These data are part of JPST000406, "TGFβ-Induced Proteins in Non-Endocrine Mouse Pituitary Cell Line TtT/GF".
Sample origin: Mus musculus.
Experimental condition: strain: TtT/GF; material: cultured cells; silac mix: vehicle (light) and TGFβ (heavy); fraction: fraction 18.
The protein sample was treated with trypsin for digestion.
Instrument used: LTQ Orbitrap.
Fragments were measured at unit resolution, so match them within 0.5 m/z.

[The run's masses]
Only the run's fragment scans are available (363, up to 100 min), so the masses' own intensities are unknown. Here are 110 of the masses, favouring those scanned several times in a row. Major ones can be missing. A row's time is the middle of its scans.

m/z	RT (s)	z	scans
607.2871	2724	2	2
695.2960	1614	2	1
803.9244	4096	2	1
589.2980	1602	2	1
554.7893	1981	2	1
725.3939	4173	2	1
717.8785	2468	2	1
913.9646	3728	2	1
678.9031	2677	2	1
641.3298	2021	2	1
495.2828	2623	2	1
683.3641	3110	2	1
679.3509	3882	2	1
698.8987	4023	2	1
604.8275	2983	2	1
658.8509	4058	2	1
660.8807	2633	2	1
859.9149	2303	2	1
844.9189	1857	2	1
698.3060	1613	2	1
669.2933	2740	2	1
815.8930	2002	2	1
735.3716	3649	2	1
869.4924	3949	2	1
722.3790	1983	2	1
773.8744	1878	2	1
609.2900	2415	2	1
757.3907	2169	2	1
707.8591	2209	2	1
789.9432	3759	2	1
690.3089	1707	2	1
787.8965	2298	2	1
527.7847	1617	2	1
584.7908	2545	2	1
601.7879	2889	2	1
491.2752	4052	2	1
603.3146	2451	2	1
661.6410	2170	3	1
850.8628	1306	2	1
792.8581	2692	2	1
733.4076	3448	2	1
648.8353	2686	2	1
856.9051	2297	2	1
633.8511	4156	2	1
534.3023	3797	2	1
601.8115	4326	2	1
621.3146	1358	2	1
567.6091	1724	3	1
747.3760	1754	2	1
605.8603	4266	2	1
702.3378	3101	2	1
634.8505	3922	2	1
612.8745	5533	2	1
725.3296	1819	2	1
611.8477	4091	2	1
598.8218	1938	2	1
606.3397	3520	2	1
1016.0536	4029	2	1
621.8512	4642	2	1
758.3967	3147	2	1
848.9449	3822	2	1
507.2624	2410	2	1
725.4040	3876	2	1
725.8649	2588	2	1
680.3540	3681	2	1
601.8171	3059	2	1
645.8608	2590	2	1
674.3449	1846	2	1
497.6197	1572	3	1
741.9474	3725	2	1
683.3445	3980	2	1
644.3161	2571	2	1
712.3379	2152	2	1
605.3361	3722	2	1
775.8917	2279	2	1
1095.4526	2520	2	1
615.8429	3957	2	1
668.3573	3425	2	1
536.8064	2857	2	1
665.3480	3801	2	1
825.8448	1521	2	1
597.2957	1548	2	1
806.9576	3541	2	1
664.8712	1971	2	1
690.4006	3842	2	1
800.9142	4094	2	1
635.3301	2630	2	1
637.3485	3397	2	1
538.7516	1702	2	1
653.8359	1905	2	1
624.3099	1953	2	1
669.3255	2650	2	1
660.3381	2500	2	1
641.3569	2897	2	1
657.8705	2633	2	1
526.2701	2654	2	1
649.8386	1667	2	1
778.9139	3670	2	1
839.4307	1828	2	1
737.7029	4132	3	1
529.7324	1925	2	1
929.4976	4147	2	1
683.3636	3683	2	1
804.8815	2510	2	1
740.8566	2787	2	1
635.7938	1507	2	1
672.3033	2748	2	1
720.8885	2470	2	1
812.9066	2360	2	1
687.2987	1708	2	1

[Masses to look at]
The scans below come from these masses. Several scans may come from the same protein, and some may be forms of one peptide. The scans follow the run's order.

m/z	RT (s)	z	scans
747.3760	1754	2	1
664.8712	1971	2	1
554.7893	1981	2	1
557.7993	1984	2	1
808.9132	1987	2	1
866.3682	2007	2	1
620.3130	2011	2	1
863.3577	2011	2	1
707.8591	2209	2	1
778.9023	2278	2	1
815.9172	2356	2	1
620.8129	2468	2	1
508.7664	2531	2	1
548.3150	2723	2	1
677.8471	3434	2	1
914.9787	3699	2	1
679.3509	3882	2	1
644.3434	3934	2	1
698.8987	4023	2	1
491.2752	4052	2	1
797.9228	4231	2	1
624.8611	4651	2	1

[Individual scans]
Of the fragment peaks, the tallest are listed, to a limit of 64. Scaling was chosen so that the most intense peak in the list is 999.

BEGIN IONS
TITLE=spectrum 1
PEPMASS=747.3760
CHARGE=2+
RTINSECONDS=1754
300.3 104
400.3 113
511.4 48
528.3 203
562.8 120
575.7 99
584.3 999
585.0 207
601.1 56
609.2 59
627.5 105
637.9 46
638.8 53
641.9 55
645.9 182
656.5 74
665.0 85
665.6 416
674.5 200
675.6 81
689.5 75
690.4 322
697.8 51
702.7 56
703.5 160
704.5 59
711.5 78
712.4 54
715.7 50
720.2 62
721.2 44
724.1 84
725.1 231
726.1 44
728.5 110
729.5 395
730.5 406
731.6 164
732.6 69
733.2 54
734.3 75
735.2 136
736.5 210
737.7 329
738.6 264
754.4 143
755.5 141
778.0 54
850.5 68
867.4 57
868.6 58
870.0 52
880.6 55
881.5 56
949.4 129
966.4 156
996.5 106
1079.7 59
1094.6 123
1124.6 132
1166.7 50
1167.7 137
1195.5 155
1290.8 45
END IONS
Putative peptide: NPSAQQQLVQSC(+57.02)K(+6.02)
Est. probability: 99%
Peak assignments:
400.3,y3
528.3,y4
562.8,y9²⁺
627.5,y5
641.9,y11²⁺
690.4,y12²⁺
754.4,b7
867.4,b8
868.6,y7
966.4,b9
996.5,y8
1094.6,b10
1124.6,y9
1195.5,y10

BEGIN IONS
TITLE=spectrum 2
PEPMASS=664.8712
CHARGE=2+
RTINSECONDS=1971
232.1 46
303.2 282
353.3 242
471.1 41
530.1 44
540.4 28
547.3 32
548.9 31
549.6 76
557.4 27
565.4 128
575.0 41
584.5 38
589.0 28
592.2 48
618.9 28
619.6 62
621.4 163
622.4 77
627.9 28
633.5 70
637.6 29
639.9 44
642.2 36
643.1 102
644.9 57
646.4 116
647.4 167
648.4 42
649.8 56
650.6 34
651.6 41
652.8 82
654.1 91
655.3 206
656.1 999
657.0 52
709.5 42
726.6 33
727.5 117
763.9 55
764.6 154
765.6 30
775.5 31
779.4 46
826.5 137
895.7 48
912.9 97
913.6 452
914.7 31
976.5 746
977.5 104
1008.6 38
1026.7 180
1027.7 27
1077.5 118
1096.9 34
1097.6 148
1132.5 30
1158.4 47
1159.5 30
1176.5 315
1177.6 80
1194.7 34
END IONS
Putative peptide: C(+57.02)AALSVR(+6.02)PDTVK(+6.02)
Est. probability: 99%
Peak assignments:
232.1,b2
303.2,b3
353.3,y3
547.3,y5-H2O
565.4,y5
656.1,precursor-H2O²⁺
709.5,y6-H2O
727.5,y6
764.6,b7
765.6,b7 iso1
826.5,y7
895.7,y8-H2O
913.6,y8
914.7,y8 iso1
976.5,b9
977.5,b9 iso1
1008.6,y9-H2O
1026.7,y9
1027.7,y9 iso1
1077.5,b10
1097.6,y10
1176.5,b11
1177.6,b11 iso1

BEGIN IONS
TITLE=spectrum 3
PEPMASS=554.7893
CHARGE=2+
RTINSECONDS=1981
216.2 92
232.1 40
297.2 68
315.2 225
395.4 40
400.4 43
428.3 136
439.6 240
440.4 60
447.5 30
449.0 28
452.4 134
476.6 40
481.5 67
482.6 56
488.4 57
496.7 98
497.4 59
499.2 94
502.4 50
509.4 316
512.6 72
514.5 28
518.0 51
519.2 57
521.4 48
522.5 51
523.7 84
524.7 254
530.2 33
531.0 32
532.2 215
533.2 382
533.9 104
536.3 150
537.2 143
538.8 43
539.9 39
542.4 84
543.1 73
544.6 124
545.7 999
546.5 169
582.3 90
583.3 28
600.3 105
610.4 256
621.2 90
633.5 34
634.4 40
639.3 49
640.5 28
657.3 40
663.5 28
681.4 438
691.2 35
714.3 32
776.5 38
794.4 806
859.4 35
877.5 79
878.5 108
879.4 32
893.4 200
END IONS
Putative peptide: NTVIATGGYGR
Est. probability: 99%
Peak assignments:
216.2,b2
232.1,y2
297.2,b3-H2O
315.2,b3
395.4,y3
400.4,a4
428.3,b4
452.4,y4
481.5,b5-H2O
499.2,b5
509.4,y5
545.7,precursor-H2O²⁺
582.3,b6-H2O
600.3,b6
610.4,y6
639.3,b7-H2O
657.3,b7
663.5,y7-H2O
681.4,y7
776.5,y8-H2O
794.4,y8
859.4,b9-H2O
877.5,b9
893.4,y9

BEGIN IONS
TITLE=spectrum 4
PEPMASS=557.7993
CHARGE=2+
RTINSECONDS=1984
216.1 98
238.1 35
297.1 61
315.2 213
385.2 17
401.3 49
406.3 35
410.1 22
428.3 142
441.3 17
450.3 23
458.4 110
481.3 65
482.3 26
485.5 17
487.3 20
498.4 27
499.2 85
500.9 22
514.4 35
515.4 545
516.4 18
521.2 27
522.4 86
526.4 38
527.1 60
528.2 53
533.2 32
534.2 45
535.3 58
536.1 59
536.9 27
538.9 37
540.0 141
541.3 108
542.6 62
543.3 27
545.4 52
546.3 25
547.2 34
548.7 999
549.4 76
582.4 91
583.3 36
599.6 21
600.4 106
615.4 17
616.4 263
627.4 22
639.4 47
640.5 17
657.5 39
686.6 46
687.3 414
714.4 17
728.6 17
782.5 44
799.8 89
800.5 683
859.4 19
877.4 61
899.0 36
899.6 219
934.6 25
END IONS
Compared with scan 3, the neutral mass is about 6.02 Da heavier. Recurring here: scan 3's b2, b3, b4, b6, b7 and b9. Shifted by that mass: scan 3's y2 to 238.1, y3 to 401.3, y4 to 458.4, y5 to 515.4, y6 to 616.4.
Putative peptide: NTVIATGGYGR(+6.02)
Est. probability: 99%
Peak assignments:
216.1,b2
238.1,y2
297.1,b3-H2O
315.2,b3
401.3,y3
428.3,b4
450.3,y9²⁺
458.4,y4
481.3,b5-H2O
500.9,y10²⁺
515.4,y5
516.4,y5 iso1
548.7,precursor-H2O²⁺
582.4,b6-H2O
600.4,b6
616.4,y6
639.4,b7-H2O
657.5,b7
687.3,y7
714.4,b8
782.5,y8-H2O
800.5,y8
877.4,b9
899.6,y9
934.6,b10

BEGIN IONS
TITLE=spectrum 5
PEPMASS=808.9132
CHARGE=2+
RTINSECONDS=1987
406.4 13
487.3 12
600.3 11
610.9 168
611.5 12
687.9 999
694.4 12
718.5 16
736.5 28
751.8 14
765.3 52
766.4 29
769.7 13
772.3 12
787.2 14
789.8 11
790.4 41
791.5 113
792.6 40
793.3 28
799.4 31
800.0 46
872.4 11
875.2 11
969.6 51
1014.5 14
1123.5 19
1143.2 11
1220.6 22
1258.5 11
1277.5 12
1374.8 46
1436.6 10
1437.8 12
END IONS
Putative peptide: NQPGPPGPPGPPGSAGAR(+6.02)
Est. probability: 99%
Peak assignments:
610.9,y14²⁺
687.9,y16²⁺
800.0,precursor-H2O²⁺
969.6,y11
1374.8,y16

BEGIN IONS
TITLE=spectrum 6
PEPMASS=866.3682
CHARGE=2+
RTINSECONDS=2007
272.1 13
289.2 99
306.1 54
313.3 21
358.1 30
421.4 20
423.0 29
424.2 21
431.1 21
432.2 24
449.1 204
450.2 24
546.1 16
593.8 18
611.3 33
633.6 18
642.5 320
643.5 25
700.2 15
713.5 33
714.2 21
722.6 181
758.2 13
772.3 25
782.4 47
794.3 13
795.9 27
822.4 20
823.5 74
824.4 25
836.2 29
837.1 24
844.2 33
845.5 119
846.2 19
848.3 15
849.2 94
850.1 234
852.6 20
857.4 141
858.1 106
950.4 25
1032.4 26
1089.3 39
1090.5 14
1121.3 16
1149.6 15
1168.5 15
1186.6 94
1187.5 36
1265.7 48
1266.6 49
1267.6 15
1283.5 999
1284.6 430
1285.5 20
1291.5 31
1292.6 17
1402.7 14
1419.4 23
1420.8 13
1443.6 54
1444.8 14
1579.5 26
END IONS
Putative peptide: C(+57.02)GAC(+57.02)PPGYSGNGIQC(+57.02)K(+6.02)
Est. probability: 99%
Peak assignments:
289.2,b3
313.3,y2
431.1,b4-H2O
449.1,b4
450.2,b4 iso1
611.3,y5
642.5,y12²⁺
700.2,b7
722.6,y13²⁺
782.4,y7
857.4,precursor-H2O²⁺
858.1,precursor-NH3²⁺
950.4,b9
1032.4,y9
1186.6,y11
1187.5,y11 iso1
1265.7,y12-H2O
1266.6,y12-NH3
1267.6,y12-NH3 iso1
1283.5,y12
1284.6,y12 iso1
1291.5,b13
1292.6,b13 iso1
1419.4,b14
1443.6,y13
1444.8,y13 iso1
1579.5,b15

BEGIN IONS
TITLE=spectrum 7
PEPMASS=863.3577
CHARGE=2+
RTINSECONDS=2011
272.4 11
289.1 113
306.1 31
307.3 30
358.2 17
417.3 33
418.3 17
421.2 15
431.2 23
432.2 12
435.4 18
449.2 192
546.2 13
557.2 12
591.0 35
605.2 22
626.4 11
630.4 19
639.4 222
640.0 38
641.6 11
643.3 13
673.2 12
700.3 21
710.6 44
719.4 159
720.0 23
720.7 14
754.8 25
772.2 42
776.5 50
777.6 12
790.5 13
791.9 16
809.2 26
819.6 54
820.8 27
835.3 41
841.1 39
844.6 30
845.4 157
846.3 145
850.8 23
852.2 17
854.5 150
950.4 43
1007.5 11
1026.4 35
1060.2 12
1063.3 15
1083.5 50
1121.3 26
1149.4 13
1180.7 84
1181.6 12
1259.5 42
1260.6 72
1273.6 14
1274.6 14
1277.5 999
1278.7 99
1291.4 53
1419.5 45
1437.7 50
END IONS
Against scan 6, the neutral mass is about 6.02 Da lighter. Recurring here: that scan's b3, b4, b7, b9 and b13. Shifted by that mass: scan 6's y5 to 605.2, y7 to 776.5, y9 to 1026.4, y11 to 1180.7, y12 to 1277.5.
Putative peptide: C(+57.02)GAC(+57.02)PPGYSGNGIQC(+57.02)K
Est. probability: 99%
Peak assignments:
289.1,b3
417.3,y3-H2O
431.2,b4-H2O
449.2,b4
591.0,y11²⁺
605.2,y5
639.4,y12²⁺
700.3,b7
719.4,y6
754.8,y14²⁺
776.5,y7
777.6,y7 iso1
835.3,a8
845.4,y8-H2O or b8-H2O
854.5,precursor-H2O²⁺
950.4,b9
1026.4,y9
1083.5,y10
1121.3,b11
1180.7,y11
1181.6,y11 iso1
1259.5,y12-H2O
1260.6,y12-NH3
1277.5,y12
1278.7,y12 iso1
1291.4,b13
1437.7,y13

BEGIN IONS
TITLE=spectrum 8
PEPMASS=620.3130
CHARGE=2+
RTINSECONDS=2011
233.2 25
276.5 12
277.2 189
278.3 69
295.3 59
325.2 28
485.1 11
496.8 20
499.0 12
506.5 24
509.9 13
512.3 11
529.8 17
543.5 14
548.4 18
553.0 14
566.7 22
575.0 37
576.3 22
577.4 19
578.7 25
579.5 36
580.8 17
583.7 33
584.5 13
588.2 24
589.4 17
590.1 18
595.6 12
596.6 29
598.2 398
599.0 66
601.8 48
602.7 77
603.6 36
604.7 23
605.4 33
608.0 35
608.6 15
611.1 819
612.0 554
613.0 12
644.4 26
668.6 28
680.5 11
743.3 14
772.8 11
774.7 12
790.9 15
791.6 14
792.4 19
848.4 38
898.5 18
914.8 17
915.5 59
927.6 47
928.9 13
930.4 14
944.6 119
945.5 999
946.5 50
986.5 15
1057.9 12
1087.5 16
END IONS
Putative peptide: C(+57.02)K(+6.02)PGFFGDATK(+6.02)
Est. probability: 99%
Peak assignments:
277.2,b2-H2O
295.3,b2
325.2,y3
611.1,precursor-H2O²⁺
644.4,y6
848.4,y8
915.5,b8
927.6,y9-H2O
945.5,y9
946.5,y9 iso1

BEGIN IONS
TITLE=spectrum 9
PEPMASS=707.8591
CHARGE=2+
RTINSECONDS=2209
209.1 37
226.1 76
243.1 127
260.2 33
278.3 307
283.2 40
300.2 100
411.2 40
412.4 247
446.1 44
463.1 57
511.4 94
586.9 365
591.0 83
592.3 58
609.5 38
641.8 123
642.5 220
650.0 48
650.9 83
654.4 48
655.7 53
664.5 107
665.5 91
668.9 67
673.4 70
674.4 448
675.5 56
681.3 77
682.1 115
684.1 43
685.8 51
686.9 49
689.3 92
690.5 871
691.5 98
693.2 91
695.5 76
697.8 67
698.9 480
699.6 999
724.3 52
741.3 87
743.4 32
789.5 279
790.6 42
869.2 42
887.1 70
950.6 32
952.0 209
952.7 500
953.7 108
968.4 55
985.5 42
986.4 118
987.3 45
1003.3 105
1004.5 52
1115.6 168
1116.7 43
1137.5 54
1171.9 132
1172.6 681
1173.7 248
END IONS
Putative peptide: NQGYYDYVK(+6.02)PR(+6.02)
Est. probability: 99%
Peak assignments:
226.1,b2-NH3
243.1,b2
260.2,y2-H2O
278.3,y2
283.2,b3-NH3
300.2,b3
412.4,y3
446.1,b4-NH3
463.1,b4
511.4,y4
586.9,y9²⁺
650.9,y10²⁺
674.4,y5
675.5,y5 iso1
698.9,precursor-H2O²⁺
724.3,b6-NH3
741.3,b6
789.5,y6
790.6,y6 iso1
952.7,y7
953.7,y7 iso1
985.5,b8-H2O
986.4,b8-NH3
987.3,b8-NH3 iso1
1003.3,b8
1004.5,b8 iso1
1115.6,y8
1116.7,y8 iso1
1137.5,b9
1172.6,y9
1173.7,y9 iso1

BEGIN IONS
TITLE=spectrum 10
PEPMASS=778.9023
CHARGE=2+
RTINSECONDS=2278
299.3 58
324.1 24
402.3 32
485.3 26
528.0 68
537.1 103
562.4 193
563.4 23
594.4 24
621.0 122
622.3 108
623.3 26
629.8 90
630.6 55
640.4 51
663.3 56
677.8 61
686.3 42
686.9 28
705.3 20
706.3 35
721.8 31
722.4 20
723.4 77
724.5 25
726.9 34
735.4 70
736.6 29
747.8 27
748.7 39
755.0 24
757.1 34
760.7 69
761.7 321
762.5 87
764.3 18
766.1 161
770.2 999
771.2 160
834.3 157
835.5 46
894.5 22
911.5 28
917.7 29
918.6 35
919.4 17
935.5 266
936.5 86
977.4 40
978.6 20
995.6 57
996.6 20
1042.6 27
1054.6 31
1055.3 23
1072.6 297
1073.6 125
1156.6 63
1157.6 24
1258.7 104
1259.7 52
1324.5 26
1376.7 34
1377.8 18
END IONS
Putative peptide: NALWHTGNTPGQVR(+6.02)
Est. probability: 99%
Peak assignments:
299.3,b3
485.3,b4
537.1,y10²⁺
562.4,y5
563.4,y5 iso1
594.4,a5
621.0,y11-H2O²⁺
622.3,b5
623.3,b5 iso1
629.8,y11²⁺
663.3,y6
705.3,b6-H2O
706.3,b6-NH3
723.4,b6
724.5,b6 iso1
770.2,precursor-H2O²⁺
834.3,y8
835.5,y8 iso1
894.5,b8
918.6,y9-NH3
919.4,y9-NH3 iso1
935.5,y9
936.5,y9 iso1
977.4,b9-H2O
995.6,b9
996.6,b9 iso1
1054.6,y10-H2O
1072.6,y10
1073.6,y10 iso1
1258.7,y11
1376.7,b13
1377.8,b13 iso1

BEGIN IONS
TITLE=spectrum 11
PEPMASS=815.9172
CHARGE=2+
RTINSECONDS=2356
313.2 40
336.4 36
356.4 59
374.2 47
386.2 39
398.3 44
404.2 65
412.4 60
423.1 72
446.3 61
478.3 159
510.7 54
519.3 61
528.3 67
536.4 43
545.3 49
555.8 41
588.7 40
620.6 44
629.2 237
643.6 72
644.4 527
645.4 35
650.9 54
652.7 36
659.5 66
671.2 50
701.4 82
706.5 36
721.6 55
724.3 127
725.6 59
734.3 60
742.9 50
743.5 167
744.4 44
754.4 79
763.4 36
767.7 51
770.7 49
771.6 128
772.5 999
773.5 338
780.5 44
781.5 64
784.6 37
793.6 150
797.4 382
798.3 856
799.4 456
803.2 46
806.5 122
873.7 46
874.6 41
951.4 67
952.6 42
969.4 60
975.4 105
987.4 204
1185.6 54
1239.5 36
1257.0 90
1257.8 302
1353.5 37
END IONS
Putative peptide: STGQPGQTMVPTPAPR(+6.02)
Est. probability: 99%
Peak assignments:
374.2,b4
446.3,y4
528.3,b6
629.2,y12²⁺
644.4,y6
645.4,y6 iso1
743.5,y7
744.4,y7 iso1
772.5,y15²⁺
969.4,b10-H2O
975.4,y9
987.4,b10
1185.6,b12
1257.8,y12

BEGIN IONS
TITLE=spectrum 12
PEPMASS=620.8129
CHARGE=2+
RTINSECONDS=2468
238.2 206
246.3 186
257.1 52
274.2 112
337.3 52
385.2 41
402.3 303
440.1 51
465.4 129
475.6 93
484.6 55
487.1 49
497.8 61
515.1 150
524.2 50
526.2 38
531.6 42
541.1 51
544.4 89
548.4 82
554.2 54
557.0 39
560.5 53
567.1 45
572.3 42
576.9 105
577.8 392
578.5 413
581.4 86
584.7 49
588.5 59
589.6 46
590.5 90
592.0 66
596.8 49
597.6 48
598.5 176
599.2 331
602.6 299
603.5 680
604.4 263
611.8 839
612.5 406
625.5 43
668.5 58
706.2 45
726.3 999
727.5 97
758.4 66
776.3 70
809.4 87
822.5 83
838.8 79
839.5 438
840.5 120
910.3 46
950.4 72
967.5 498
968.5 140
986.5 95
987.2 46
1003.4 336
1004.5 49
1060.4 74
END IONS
Putative peptide: C(+57.02)LQITC(+57.02)QVGR(+6.02)
Est. probability: 99%
Peak assignments:
238.2,y2
246.3,a2
274.2,b2
337.3,y3
385.2,b3-NH3
402.3,b3
465.4,y4
515.1,b4
541.1,y9²⁺
598.5,b5-H2O
611.8,precursor-H2O²⁺
625.5,y5
726.3,y6
727.5,y6 iso1
758.4,b6-H2O
776.3,b6
822.5,y7-NH3
839.5,y7
840.5,y7 iso1
950.4,y8-NH3
967.5,y8
968.5,y8 iso1
986.5,b8-NH3
1003.4,b8
1004.5,b8 iso1
1060.4,b9

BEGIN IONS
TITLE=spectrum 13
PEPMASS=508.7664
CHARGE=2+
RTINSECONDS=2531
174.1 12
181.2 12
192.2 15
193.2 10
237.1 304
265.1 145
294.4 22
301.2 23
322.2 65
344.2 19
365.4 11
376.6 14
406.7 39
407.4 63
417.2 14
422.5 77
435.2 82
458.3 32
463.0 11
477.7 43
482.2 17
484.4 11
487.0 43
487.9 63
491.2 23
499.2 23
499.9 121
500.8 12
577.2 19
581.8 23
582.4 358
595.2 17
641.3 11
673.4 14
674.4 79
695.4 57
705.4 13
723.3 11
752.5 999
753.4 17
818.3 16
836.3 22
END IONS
Putative peptide: TYGIC(+57.02)GAIR(+6.02)
Est. probability: 99%
Peak assignments:
237.1,a2
265.1,b2
294.4,y2
322.2,b3
407.4,a4
422.5,y4
435.2,b4
458.3,y8²⁺
499.9,precursor-H2O²⁺
582.4,y5
752.5,y7
753.4,y7 iso1
836.3,b8

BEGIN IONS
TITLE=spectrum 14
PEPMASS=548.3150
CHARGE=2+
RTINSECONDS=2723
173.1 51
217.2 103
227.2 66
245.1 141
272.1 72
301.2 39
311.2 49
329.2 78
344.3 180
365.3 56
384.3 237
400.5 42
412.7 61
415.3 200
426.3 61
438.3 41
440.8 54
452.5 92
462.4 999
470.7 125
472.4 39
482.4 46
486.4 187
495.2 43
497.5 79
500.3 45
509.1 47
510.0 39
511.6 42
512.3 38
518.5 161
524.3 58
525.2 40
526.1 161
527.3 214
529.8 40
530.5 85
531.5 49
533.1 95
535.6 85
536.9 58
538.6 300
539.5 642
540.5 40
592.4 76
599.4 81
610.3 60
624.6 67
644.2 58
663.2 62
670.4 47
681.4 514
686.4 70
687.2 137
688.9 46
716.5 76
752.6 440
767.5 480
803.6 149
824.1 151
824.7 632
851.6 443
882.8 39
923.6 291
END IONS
Putative peptide: TAVGPALAAYR(+6.02)
Est. probability: 99%
Peak assignments:
173.1,b2
272.1,b3
301.2,a4
311.2,b4-H2O
329.2,b4
344.3,y2
384.3,y7²⁺
415.3,y3
426.3,b5
462.4,y9²⁺
486.4,y4
539.5,precursor-H2O²⁺
592.4,b7-H2O
599.4,y5
670.4,y6
681.4,b8
752.6,b9
767.5,y7
824.7,y8
923.6,y9

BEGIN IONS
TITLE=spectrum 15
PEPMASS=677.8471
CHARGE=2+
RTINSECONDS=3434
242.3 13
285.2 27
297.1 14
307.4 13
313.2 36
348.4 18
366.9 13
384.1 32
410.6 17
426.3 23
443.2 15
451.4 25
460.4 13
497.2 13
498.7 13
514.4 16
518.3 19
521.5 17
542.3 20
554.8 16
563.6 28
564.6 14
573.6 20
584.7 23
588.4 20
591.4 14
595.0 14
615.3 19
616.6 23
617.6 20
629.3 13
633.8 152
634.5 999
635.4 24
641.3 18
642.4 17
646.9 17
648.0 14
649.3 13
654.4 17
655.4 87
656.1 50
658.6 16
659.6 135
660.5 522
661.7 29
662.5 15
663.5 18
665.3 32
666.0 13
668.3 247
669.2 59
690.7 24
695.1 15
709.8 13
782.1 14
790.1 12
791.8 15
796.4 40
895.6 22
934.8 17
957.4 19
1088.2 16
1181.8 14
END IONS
Putative peptide: C(+57.02)GNQVMTLALNK(+6.02)
Est. probability: 70%
Peak assignments:
451.4,y4
542.3,b5-NH3
665.3,y6
796.4,y7
895.6,y8

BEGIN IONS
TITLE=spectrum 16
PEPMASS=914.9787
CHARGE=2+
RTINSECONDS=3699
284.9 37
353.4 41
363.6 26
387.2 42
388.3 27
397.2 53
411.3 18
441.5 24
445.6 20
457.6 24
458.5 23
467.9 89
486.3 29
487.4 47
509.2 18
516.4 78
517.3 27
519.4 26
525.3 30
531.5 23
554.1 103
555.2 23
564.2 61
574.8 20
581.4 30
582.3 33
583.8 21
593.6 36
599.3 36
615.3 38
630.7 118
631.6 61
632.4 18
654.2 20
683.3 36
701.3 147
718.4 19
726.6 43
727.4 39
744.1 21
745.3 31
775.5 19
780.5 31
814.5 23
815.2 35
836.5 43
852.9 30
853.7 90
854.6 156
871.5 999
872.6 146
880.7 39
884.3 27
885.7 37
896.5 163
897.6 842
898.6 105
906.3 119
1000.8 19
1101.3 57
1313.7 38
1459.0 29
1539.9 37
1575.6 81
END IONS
Putative peptide: SITIANQTNC(+57.02)PLYVTK(+6.02)
Est. probability: 99%
Peak assignments:
353.4,y3
486.3,b5
516.4,y4
517.3,y4 iso1
726.6,y6
815.2,y14²⁺
871.5,y15²⁺
906.3,precursor-H2O²⁺
1313.7,b12

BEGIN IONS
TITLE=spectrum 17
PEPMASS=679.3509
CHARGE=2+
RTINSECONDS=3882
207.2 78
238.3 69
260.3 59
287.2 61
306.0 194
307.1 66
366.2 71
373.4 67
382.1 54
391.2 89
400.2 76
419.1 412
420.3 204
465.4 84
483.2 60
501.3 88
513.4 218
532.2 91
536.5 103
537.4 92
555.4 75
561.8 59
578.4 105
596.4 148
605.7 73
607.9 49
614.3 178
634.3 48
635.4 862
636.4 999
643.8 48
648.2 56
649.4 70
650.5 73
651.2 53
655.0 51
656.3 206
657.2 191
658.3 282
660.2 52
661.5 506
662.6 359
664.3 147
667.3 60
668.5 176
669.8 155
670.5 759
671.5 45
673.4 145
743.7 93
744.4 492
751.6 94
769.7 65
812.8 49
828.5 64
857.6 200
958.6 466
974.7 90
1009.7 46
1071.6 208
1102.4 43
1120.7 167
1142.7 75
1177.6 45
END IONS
Putative peptide: NTALTLAC(+57.02)FQGR(+6.02)
Est. probability: 99%
Peak assignments:
238.3,y2
287.2,b3
366.2,y3
400.2,b4
483.2,b5-H2O
501.3,b5
513.4,y4
536.5,y9²⁺
596.4,b6-H2O
656.3,y5-NH3
668.5,b7-NH3
670.5,precursor-H2O²⁺
673.4,y5
744.4,y6
828.5,b8-NH3
857.6,y7
958.6,y8
1071.6,y9
1120.7,b10
1142.7,y10
1177.6,b11

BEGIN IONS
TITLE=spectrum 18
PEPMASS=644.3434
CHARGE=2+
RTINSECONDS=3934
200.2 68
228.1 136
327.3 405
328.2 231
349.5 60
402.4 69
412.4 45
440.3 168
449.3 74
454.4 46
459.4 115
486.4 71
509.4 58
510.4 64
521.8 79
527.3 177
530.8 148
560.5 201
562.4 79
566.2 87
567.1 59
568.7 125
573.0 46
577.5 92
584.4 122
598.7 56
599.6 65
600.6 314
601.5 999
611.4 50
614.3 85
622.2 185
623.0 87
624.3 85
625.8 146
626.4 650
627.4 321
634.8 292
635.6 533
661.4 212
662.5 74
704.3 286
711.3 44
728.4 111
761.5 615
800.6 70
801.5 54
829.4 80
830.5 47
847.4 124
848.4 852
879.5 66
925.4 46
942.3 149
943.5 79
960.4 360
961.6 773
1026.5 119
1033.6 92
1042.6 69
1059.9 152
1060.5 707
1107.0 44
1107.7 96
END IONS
Putative peptide: NIVLSGGSTMFR(+6.02)
Est. probability: 99%
Peak assignments:
200.2,a2
228.1,b2
327.3,b3
328.2,y2
412.4,a4
440.3,b4
459.4,y3
509.4,b5-H2O
510.4,b5-NH3
521.8,y10-H2O²⁺
527.3,b5
530.8,y10²⁺
560.5,y4
584.4,b6
635.6,precursor-H2O²⁺
704.3,y6
711.3,b8-NH3
728.4,b8
761.5,y7
829.4,b9
848.4,y8
960.4,b10
961.6,y9
1042.6,y10-H2O
1060.5,y10

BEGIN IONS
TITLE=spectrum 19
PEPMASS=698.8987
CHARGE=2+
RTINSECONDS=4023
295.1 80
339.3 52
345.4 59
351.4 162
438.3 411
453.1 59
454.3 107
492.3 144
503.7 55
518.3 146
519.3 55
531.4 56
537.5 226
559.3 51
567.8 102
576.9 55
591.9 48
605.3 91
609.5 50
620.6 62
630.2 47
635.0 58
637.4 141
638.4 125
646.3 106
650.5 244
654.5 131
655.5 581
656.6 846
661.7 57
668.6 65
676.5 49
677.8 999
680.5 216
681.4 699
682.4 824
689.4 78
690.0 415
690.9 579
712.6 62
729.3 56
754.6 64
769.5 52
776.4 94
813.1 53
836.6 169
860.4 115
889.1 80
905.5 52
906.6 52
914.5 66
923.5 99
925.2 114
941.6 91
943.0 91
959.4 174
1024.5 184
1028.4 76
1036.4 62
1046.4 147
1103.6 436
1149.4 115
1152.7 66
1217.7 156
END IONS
Putative peptide: MLQTSSVLVSGLR(+6.02)
Est. probability: 99%
Peak assignments:
351.4,y3
438.3,y4
537.5,y5
576.9,y11²⁺
630.2,b6-H2O
650.5,y6
690.0,precursor-H2O²⁺
690.9,precursor-NH3²⁺
729.3,b7-H2O
836.6,y8
860.4,b8
905.5,y9-H2O
906.6,y9-NH3
923.5,y9
941.6,b9-H2O
959.4,b9
1024.5,y10
1046.4,b10
1103.6,b11
1152.7,y11

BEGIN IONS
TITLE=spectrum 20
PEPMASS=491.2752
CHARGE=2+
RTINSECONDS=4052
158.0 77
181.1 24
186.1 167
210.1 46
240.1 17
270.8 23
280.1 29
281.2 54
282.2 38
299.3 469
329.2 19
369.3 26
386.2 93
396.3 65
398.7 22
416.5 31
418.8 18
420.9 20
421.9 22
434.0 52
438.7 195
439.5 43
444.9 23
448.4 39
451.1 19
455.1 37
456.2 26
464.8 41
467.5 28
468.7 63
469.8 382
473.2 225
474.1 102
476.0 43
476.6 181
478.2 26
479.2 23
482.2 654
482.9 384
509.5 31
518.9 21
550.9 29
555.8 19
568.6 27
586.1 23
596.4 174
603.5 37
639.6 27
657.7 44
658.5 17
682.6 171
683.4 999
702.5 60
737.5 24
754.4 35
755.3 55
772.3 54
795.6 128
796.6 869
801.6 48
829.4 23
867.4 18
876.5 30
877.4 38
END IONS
Putative peptide: NALSSLWGK(+6.02)
Est. probability: 99%
Peak assignments:
158.0,a2
186.1,b2
210.1,y2
281.2,b3-H2O
299.3,b3
386.2,b4
396.3,y3
473.2,b5
482.2,precursor-H2O²⁺
596.4,y5
683.4,y6
754.4,b7-H2O
755.3,b7-NH3
772.3,b7
796.6,y7
829.4,b8

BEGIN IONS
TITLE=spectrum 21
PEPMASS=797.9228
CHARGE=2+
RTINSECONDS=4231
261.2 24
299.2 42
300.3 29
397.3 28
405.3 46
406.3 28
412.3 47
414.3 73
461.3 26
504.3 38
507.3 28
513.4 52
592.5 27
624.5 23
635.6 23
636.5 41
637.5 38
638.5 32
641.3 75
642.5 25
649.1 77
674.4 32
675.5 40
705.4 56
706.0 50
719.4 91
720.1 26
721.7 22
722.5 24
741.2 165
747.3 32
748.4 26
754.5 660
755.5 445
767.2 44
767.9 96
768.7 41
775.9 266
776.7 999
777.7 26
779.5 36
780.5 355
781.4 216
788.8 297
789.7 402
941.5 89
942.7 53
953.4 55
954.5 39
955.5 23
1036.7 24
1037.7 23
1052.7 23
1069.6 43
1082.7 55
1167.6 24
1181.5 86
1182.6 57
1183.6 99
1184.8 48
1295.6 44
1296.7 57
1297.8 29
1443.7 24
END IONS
Putative peptide: no confident match

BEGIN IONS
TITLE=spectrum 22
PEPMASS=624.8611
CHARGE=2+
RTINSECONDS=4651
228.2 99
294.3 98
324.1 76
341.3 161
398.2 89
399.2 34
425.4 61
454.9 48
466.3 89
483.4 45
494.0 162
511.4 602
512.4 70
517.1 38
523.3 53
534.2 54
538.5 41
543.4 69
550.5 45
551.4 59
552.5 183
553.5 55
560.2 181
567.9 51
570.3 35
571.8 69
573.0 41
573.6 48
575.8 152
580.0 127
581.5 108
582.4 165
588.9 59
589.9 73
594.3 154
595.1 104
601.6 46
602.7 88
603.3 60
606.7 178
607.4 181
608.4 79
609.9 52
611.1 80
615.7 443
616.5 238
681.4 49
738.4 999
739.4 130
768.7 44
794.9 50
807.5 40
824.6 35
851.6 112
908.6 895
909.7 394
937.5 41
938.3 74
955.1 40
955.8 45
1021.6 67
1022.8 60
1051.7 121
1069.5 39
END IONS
Putative peptide: NLLGLGQQMLR(+6.02)
Est. probability: 99%
Peak assignments:
228.2,b2
294.3,y2
341.3,b3
398.2,b4
425.4,y3
454.9,y8²⁺
511.4,b5
512.4,b5 iso1
550.5,b6-H2O
551.4,b6-NH3
567.9,y10²⁺
615.7,precursor-H2O²⁺
681.4,y5
738.4,y6
739.4,y6 iso1
807.5,b8-NH3
824.6,b8
851.6,y7
908.6,y8
909.7,y8 iso1
937.5,b9-H2O
1021.6,y9
1051.7,b10-NH3

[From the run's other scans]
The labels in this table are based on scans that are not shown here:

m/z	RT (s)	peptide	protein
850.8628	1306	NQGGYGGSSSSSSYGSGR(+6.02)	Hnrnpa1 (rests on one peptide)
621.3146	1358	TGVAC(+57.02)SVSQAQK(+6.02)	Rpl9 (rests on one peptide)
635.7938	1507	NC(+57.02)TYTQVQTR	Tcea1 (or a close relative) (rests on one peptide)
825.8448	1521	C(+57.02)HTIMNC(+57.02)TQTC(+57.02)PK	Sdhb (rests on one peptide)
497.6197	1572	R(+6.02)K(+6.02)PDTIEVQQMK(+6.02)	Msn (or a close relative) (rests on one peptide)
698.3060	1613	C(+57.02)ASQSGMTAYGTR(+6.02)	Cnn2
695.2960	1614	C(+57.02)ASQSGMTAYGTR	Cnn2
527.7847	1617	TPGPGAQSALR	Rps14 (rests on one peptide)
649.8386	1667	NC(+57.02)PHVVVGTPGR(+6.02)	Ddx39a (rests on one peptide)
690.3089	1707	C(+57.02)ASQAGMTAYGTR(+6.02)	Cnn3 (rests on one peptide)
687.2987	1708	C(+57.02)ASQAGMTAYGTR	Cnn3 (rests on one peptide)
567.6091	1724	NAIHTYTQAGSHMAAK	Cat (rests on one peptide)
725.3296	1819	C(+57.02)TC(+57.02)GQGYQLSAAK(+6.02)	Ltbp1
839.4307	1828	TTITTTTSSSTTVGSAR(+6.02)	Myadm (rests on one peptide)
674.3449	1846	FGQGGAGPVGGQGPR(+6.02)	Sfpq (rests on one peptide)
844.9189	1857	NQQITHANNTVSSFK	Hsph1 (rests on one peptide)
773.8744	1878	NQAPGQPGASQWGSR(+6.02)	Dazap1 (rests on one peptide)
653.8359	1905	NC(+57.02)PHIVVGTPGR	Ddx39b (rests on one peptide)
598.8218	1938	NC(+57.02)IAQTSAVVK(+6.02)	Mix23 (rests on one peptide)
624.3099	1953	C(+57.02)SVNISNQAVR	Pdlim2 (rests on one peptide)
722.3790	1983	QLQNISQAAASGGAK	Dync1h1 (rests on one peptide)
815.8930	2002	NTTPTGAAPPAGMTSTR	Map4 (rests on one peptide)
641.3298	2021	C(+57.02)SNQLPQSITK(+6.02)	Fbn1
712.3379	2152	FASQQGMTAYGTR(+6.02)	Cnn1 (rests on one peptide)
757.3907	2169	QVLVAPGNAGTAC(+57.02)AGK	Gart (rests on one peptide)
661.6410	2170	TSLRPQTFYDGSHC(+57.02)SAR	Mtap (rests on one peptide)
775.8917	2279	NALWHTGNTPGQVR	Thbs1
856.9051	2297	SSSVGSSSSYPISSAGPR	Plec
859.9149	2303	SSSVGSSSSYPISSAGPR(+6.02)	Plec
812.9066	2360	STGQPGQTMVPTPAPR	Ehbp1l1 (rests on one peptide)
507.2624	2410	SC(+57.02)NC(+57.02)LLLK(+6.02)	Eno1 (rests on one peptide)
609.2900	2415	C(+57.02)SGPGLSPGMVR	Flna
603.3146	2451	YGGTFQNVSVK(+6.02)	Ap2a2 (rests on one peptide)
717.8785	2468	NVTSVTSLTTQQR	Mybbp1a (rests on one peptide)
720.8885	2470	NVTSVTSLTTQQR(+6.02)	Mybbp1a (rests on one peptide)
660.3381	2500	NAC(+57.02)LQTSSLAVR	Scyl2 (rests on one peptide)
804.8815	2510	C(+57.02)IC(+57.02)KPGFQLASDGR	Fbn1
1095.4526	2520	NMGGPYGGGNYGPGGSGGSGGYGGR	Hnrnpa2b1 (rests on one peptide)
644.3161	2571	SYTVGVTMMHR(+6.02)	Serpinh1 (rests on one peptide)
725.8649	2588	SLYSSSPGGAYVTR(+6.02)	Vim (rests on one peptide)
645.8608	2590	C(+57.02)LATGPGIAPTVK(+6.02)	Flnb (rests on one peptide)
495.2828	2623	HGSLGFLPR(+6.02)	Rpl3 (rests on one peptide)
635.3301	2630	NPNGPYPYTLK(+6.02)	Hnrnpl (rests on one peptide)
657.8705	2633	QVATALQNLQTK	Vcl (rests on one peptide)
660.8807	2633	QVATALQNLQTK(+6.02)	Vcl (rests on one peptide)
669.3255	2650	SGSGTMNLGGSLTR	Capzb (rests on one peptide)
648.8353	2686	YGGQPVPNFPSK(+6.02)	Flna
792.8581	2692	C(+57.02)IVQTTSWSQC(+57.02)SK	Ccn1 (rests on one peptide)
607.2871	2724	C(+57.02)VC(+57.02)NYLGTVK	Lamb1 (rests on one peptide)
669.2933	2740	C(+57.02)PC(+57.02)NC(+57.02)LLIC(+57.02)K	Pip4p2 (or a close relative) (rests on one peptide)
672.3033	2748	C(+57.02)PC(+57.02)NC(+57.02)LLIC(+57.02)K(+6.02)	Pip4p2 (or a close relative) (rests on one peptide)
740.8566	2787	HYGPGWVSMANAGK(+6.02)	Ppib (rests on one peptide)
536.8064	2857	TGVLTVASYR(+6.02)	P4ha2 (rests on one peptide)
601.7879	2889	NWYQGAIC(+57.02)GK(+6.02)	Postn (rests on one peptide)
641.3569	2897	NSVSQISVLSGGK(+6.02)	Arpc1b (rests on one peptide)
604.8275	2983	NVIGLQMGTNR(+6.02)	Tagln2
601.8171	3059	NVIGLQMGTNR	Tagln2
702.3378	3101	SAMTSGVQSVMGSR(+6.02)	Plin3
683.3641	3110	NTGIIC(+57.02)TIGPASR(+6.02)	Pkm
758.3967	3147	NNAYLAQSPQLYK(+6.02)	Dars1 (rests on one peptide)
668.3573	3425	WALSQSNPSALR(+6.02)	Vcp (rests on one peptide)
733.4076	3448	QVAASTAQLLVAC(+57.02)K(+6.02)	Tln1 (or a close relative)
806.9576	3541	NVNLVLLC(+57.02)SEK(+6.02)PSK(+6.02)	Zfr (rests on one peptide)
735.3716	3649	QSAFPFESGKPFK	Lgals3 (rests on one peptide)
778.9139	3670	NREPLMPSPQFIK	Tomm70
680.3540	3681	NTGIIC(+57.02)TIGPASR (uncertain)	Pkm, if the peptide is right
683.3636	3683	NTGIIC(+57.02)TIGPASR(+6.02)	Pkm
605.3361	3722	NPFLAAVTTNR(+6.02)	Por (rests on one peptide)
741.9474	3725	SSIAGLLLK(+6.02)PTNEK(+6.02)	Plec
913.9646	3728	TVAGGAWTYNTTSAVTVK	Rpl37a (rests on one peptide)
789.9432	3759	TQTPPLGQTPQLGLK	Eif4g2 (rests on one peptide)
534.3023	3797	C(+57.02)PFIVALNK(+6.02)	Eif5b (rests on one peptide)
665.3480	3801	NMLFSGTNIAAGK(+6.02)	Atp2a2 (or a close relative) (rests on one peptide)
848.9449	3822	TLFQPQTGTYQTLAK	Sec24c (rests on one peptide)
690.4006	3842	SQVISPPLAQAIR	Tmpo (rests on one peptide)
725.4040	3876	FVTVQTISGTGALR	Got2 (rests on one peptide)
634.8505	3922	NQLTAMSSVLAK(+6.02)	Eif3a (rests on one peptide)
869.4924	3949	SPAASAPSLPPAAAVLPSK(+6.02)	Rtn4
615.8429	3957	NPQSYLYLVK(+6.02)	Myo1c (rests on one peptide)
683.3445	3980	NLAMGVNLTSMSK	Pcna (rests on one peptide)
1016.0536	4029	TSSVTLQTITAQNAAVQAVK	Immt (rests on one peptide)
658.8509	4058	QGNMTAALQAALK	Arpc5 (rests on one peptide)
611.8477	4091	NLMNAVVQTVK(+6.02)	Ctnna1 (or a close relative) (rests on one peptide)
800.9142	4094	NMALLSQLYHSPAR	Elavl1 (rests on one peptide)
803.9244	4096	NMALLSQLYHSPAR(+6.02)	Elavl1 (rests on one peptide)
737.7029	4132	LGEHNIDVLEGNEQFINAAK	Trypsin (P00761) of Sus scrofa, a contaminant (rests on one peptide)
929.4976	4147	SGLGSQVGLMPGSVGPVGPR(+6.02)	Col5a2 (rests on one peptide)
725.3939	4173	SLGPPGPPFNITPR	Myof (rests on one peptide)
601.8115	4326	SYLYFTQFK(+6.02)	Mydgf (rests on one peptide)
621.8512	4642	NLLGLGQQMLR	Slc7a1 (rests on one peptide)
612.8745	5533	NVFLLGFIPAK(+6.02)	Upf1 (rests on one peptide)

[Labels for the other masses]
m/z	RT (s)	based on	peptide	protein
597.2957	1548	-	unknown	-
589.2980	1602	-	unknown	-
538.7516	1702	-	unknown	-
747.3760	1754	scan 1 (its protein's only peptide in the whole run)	NPSAQQQLVQSC(+57.02)K(+6.02)	Tln2 (rests on one peptide)
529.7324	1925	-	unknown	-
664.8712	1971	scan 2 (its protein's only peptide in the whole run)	C(+57.02)AALSVR(+6.02)PDTVK(+6.02)	Ptpn23 (rests on one peptide)
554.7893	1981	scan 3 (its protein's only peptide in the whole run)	NTVIATGGYGR	Sdha (rests on one peptide)
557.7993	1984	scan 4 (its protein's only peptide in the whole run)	NTVIATGGYGR(+6.02)	Sdha (rests on one peptide)
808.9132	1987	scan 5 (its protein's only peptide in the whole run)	NQPGPPGPPGPPGSAGAR(+6.02)	Col12a1 (rests on one peptide)
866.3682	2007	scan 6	C(+57.02)GAC(+57.02)PPGYSGNGIQC(+57.02)K(+6.02)	Thbs1
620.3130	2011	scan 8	C(+57.02)K(+6.02)PGFFGDATK(+6.02)	Hspg2
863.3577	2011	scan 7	C(+57.02)GAC(+57.02)PPGYSGNGIQC(+57.02)K	Thbs1
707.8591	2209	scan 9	NQGYYDYVK(+6.02)PR(+6.02)	Ogdh
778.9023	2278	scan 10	NALWHTGNTPGQVR(+6.02)	Thbs1
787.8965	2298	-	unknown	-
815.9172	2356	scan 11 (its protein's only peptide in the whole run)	STGQPGQTMVPTPAPR(+6.02)	Ehbp1l1 (rests on one peptide)
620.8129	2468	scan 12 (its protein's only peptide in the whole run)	C(+57.02)LQITC(+57.02)QVGR(+6.02)	Itgav (rests on one peptide)
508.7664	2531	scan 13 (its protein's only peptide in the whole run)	TYGIC(+57.02)GAIR(+6.02)	Rps21 (rests on one peptide)
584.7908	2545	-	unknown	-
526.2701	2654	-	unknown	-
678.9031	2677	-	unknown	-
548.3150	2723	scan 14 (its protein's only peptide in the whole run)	TAVGPALAAYR(+6.02)	Ccn2 (rests on one peptide)
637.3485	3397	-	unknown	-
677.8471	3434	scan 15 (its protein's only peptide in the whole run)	C(+57.02)GNQVMTLALNK(+6.02) (uncertain)	Eng, if the peptide is right (rests on one peptide)
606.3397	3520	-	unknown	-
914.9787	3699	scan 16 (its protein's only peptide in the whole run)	SITIANQTNC(+57.02)PLYVTK(+6.02)	Dpysl2 (rests on one peptide)
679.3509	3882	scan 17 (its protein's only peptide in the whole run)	NTALTLAC(+57.02)FQGR(+6.02)	Ankhd1 (rests on one peptide)
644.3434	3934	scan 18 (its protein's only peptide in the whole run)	NIVLSGGSTMFR(+6.02)	Actr3 (rests on one peptide)
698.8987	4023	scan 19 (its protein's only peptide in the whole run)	MLQTSSVLVSGLR(+6.02)	Uba1 (rests on one peptide)
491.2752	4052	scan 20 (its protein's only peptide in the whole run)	NALSSLWGK(+6.02)	Eif3e (rests on one peptide)
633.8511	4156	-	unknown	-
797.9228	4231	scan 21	unknown	-
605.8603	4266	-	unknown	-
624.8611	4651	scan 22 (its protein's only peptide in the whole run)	NLLGLGQQMLR(+6.02)	Slc7a1 (rests on one peptide)

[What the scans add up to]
- Scans 6, 7 and 10: 2 peptides of Thrombospondin-1 (Thbs1, P35441). These scans cover residues 572-587 and 1078-1091 of its 1170 residues.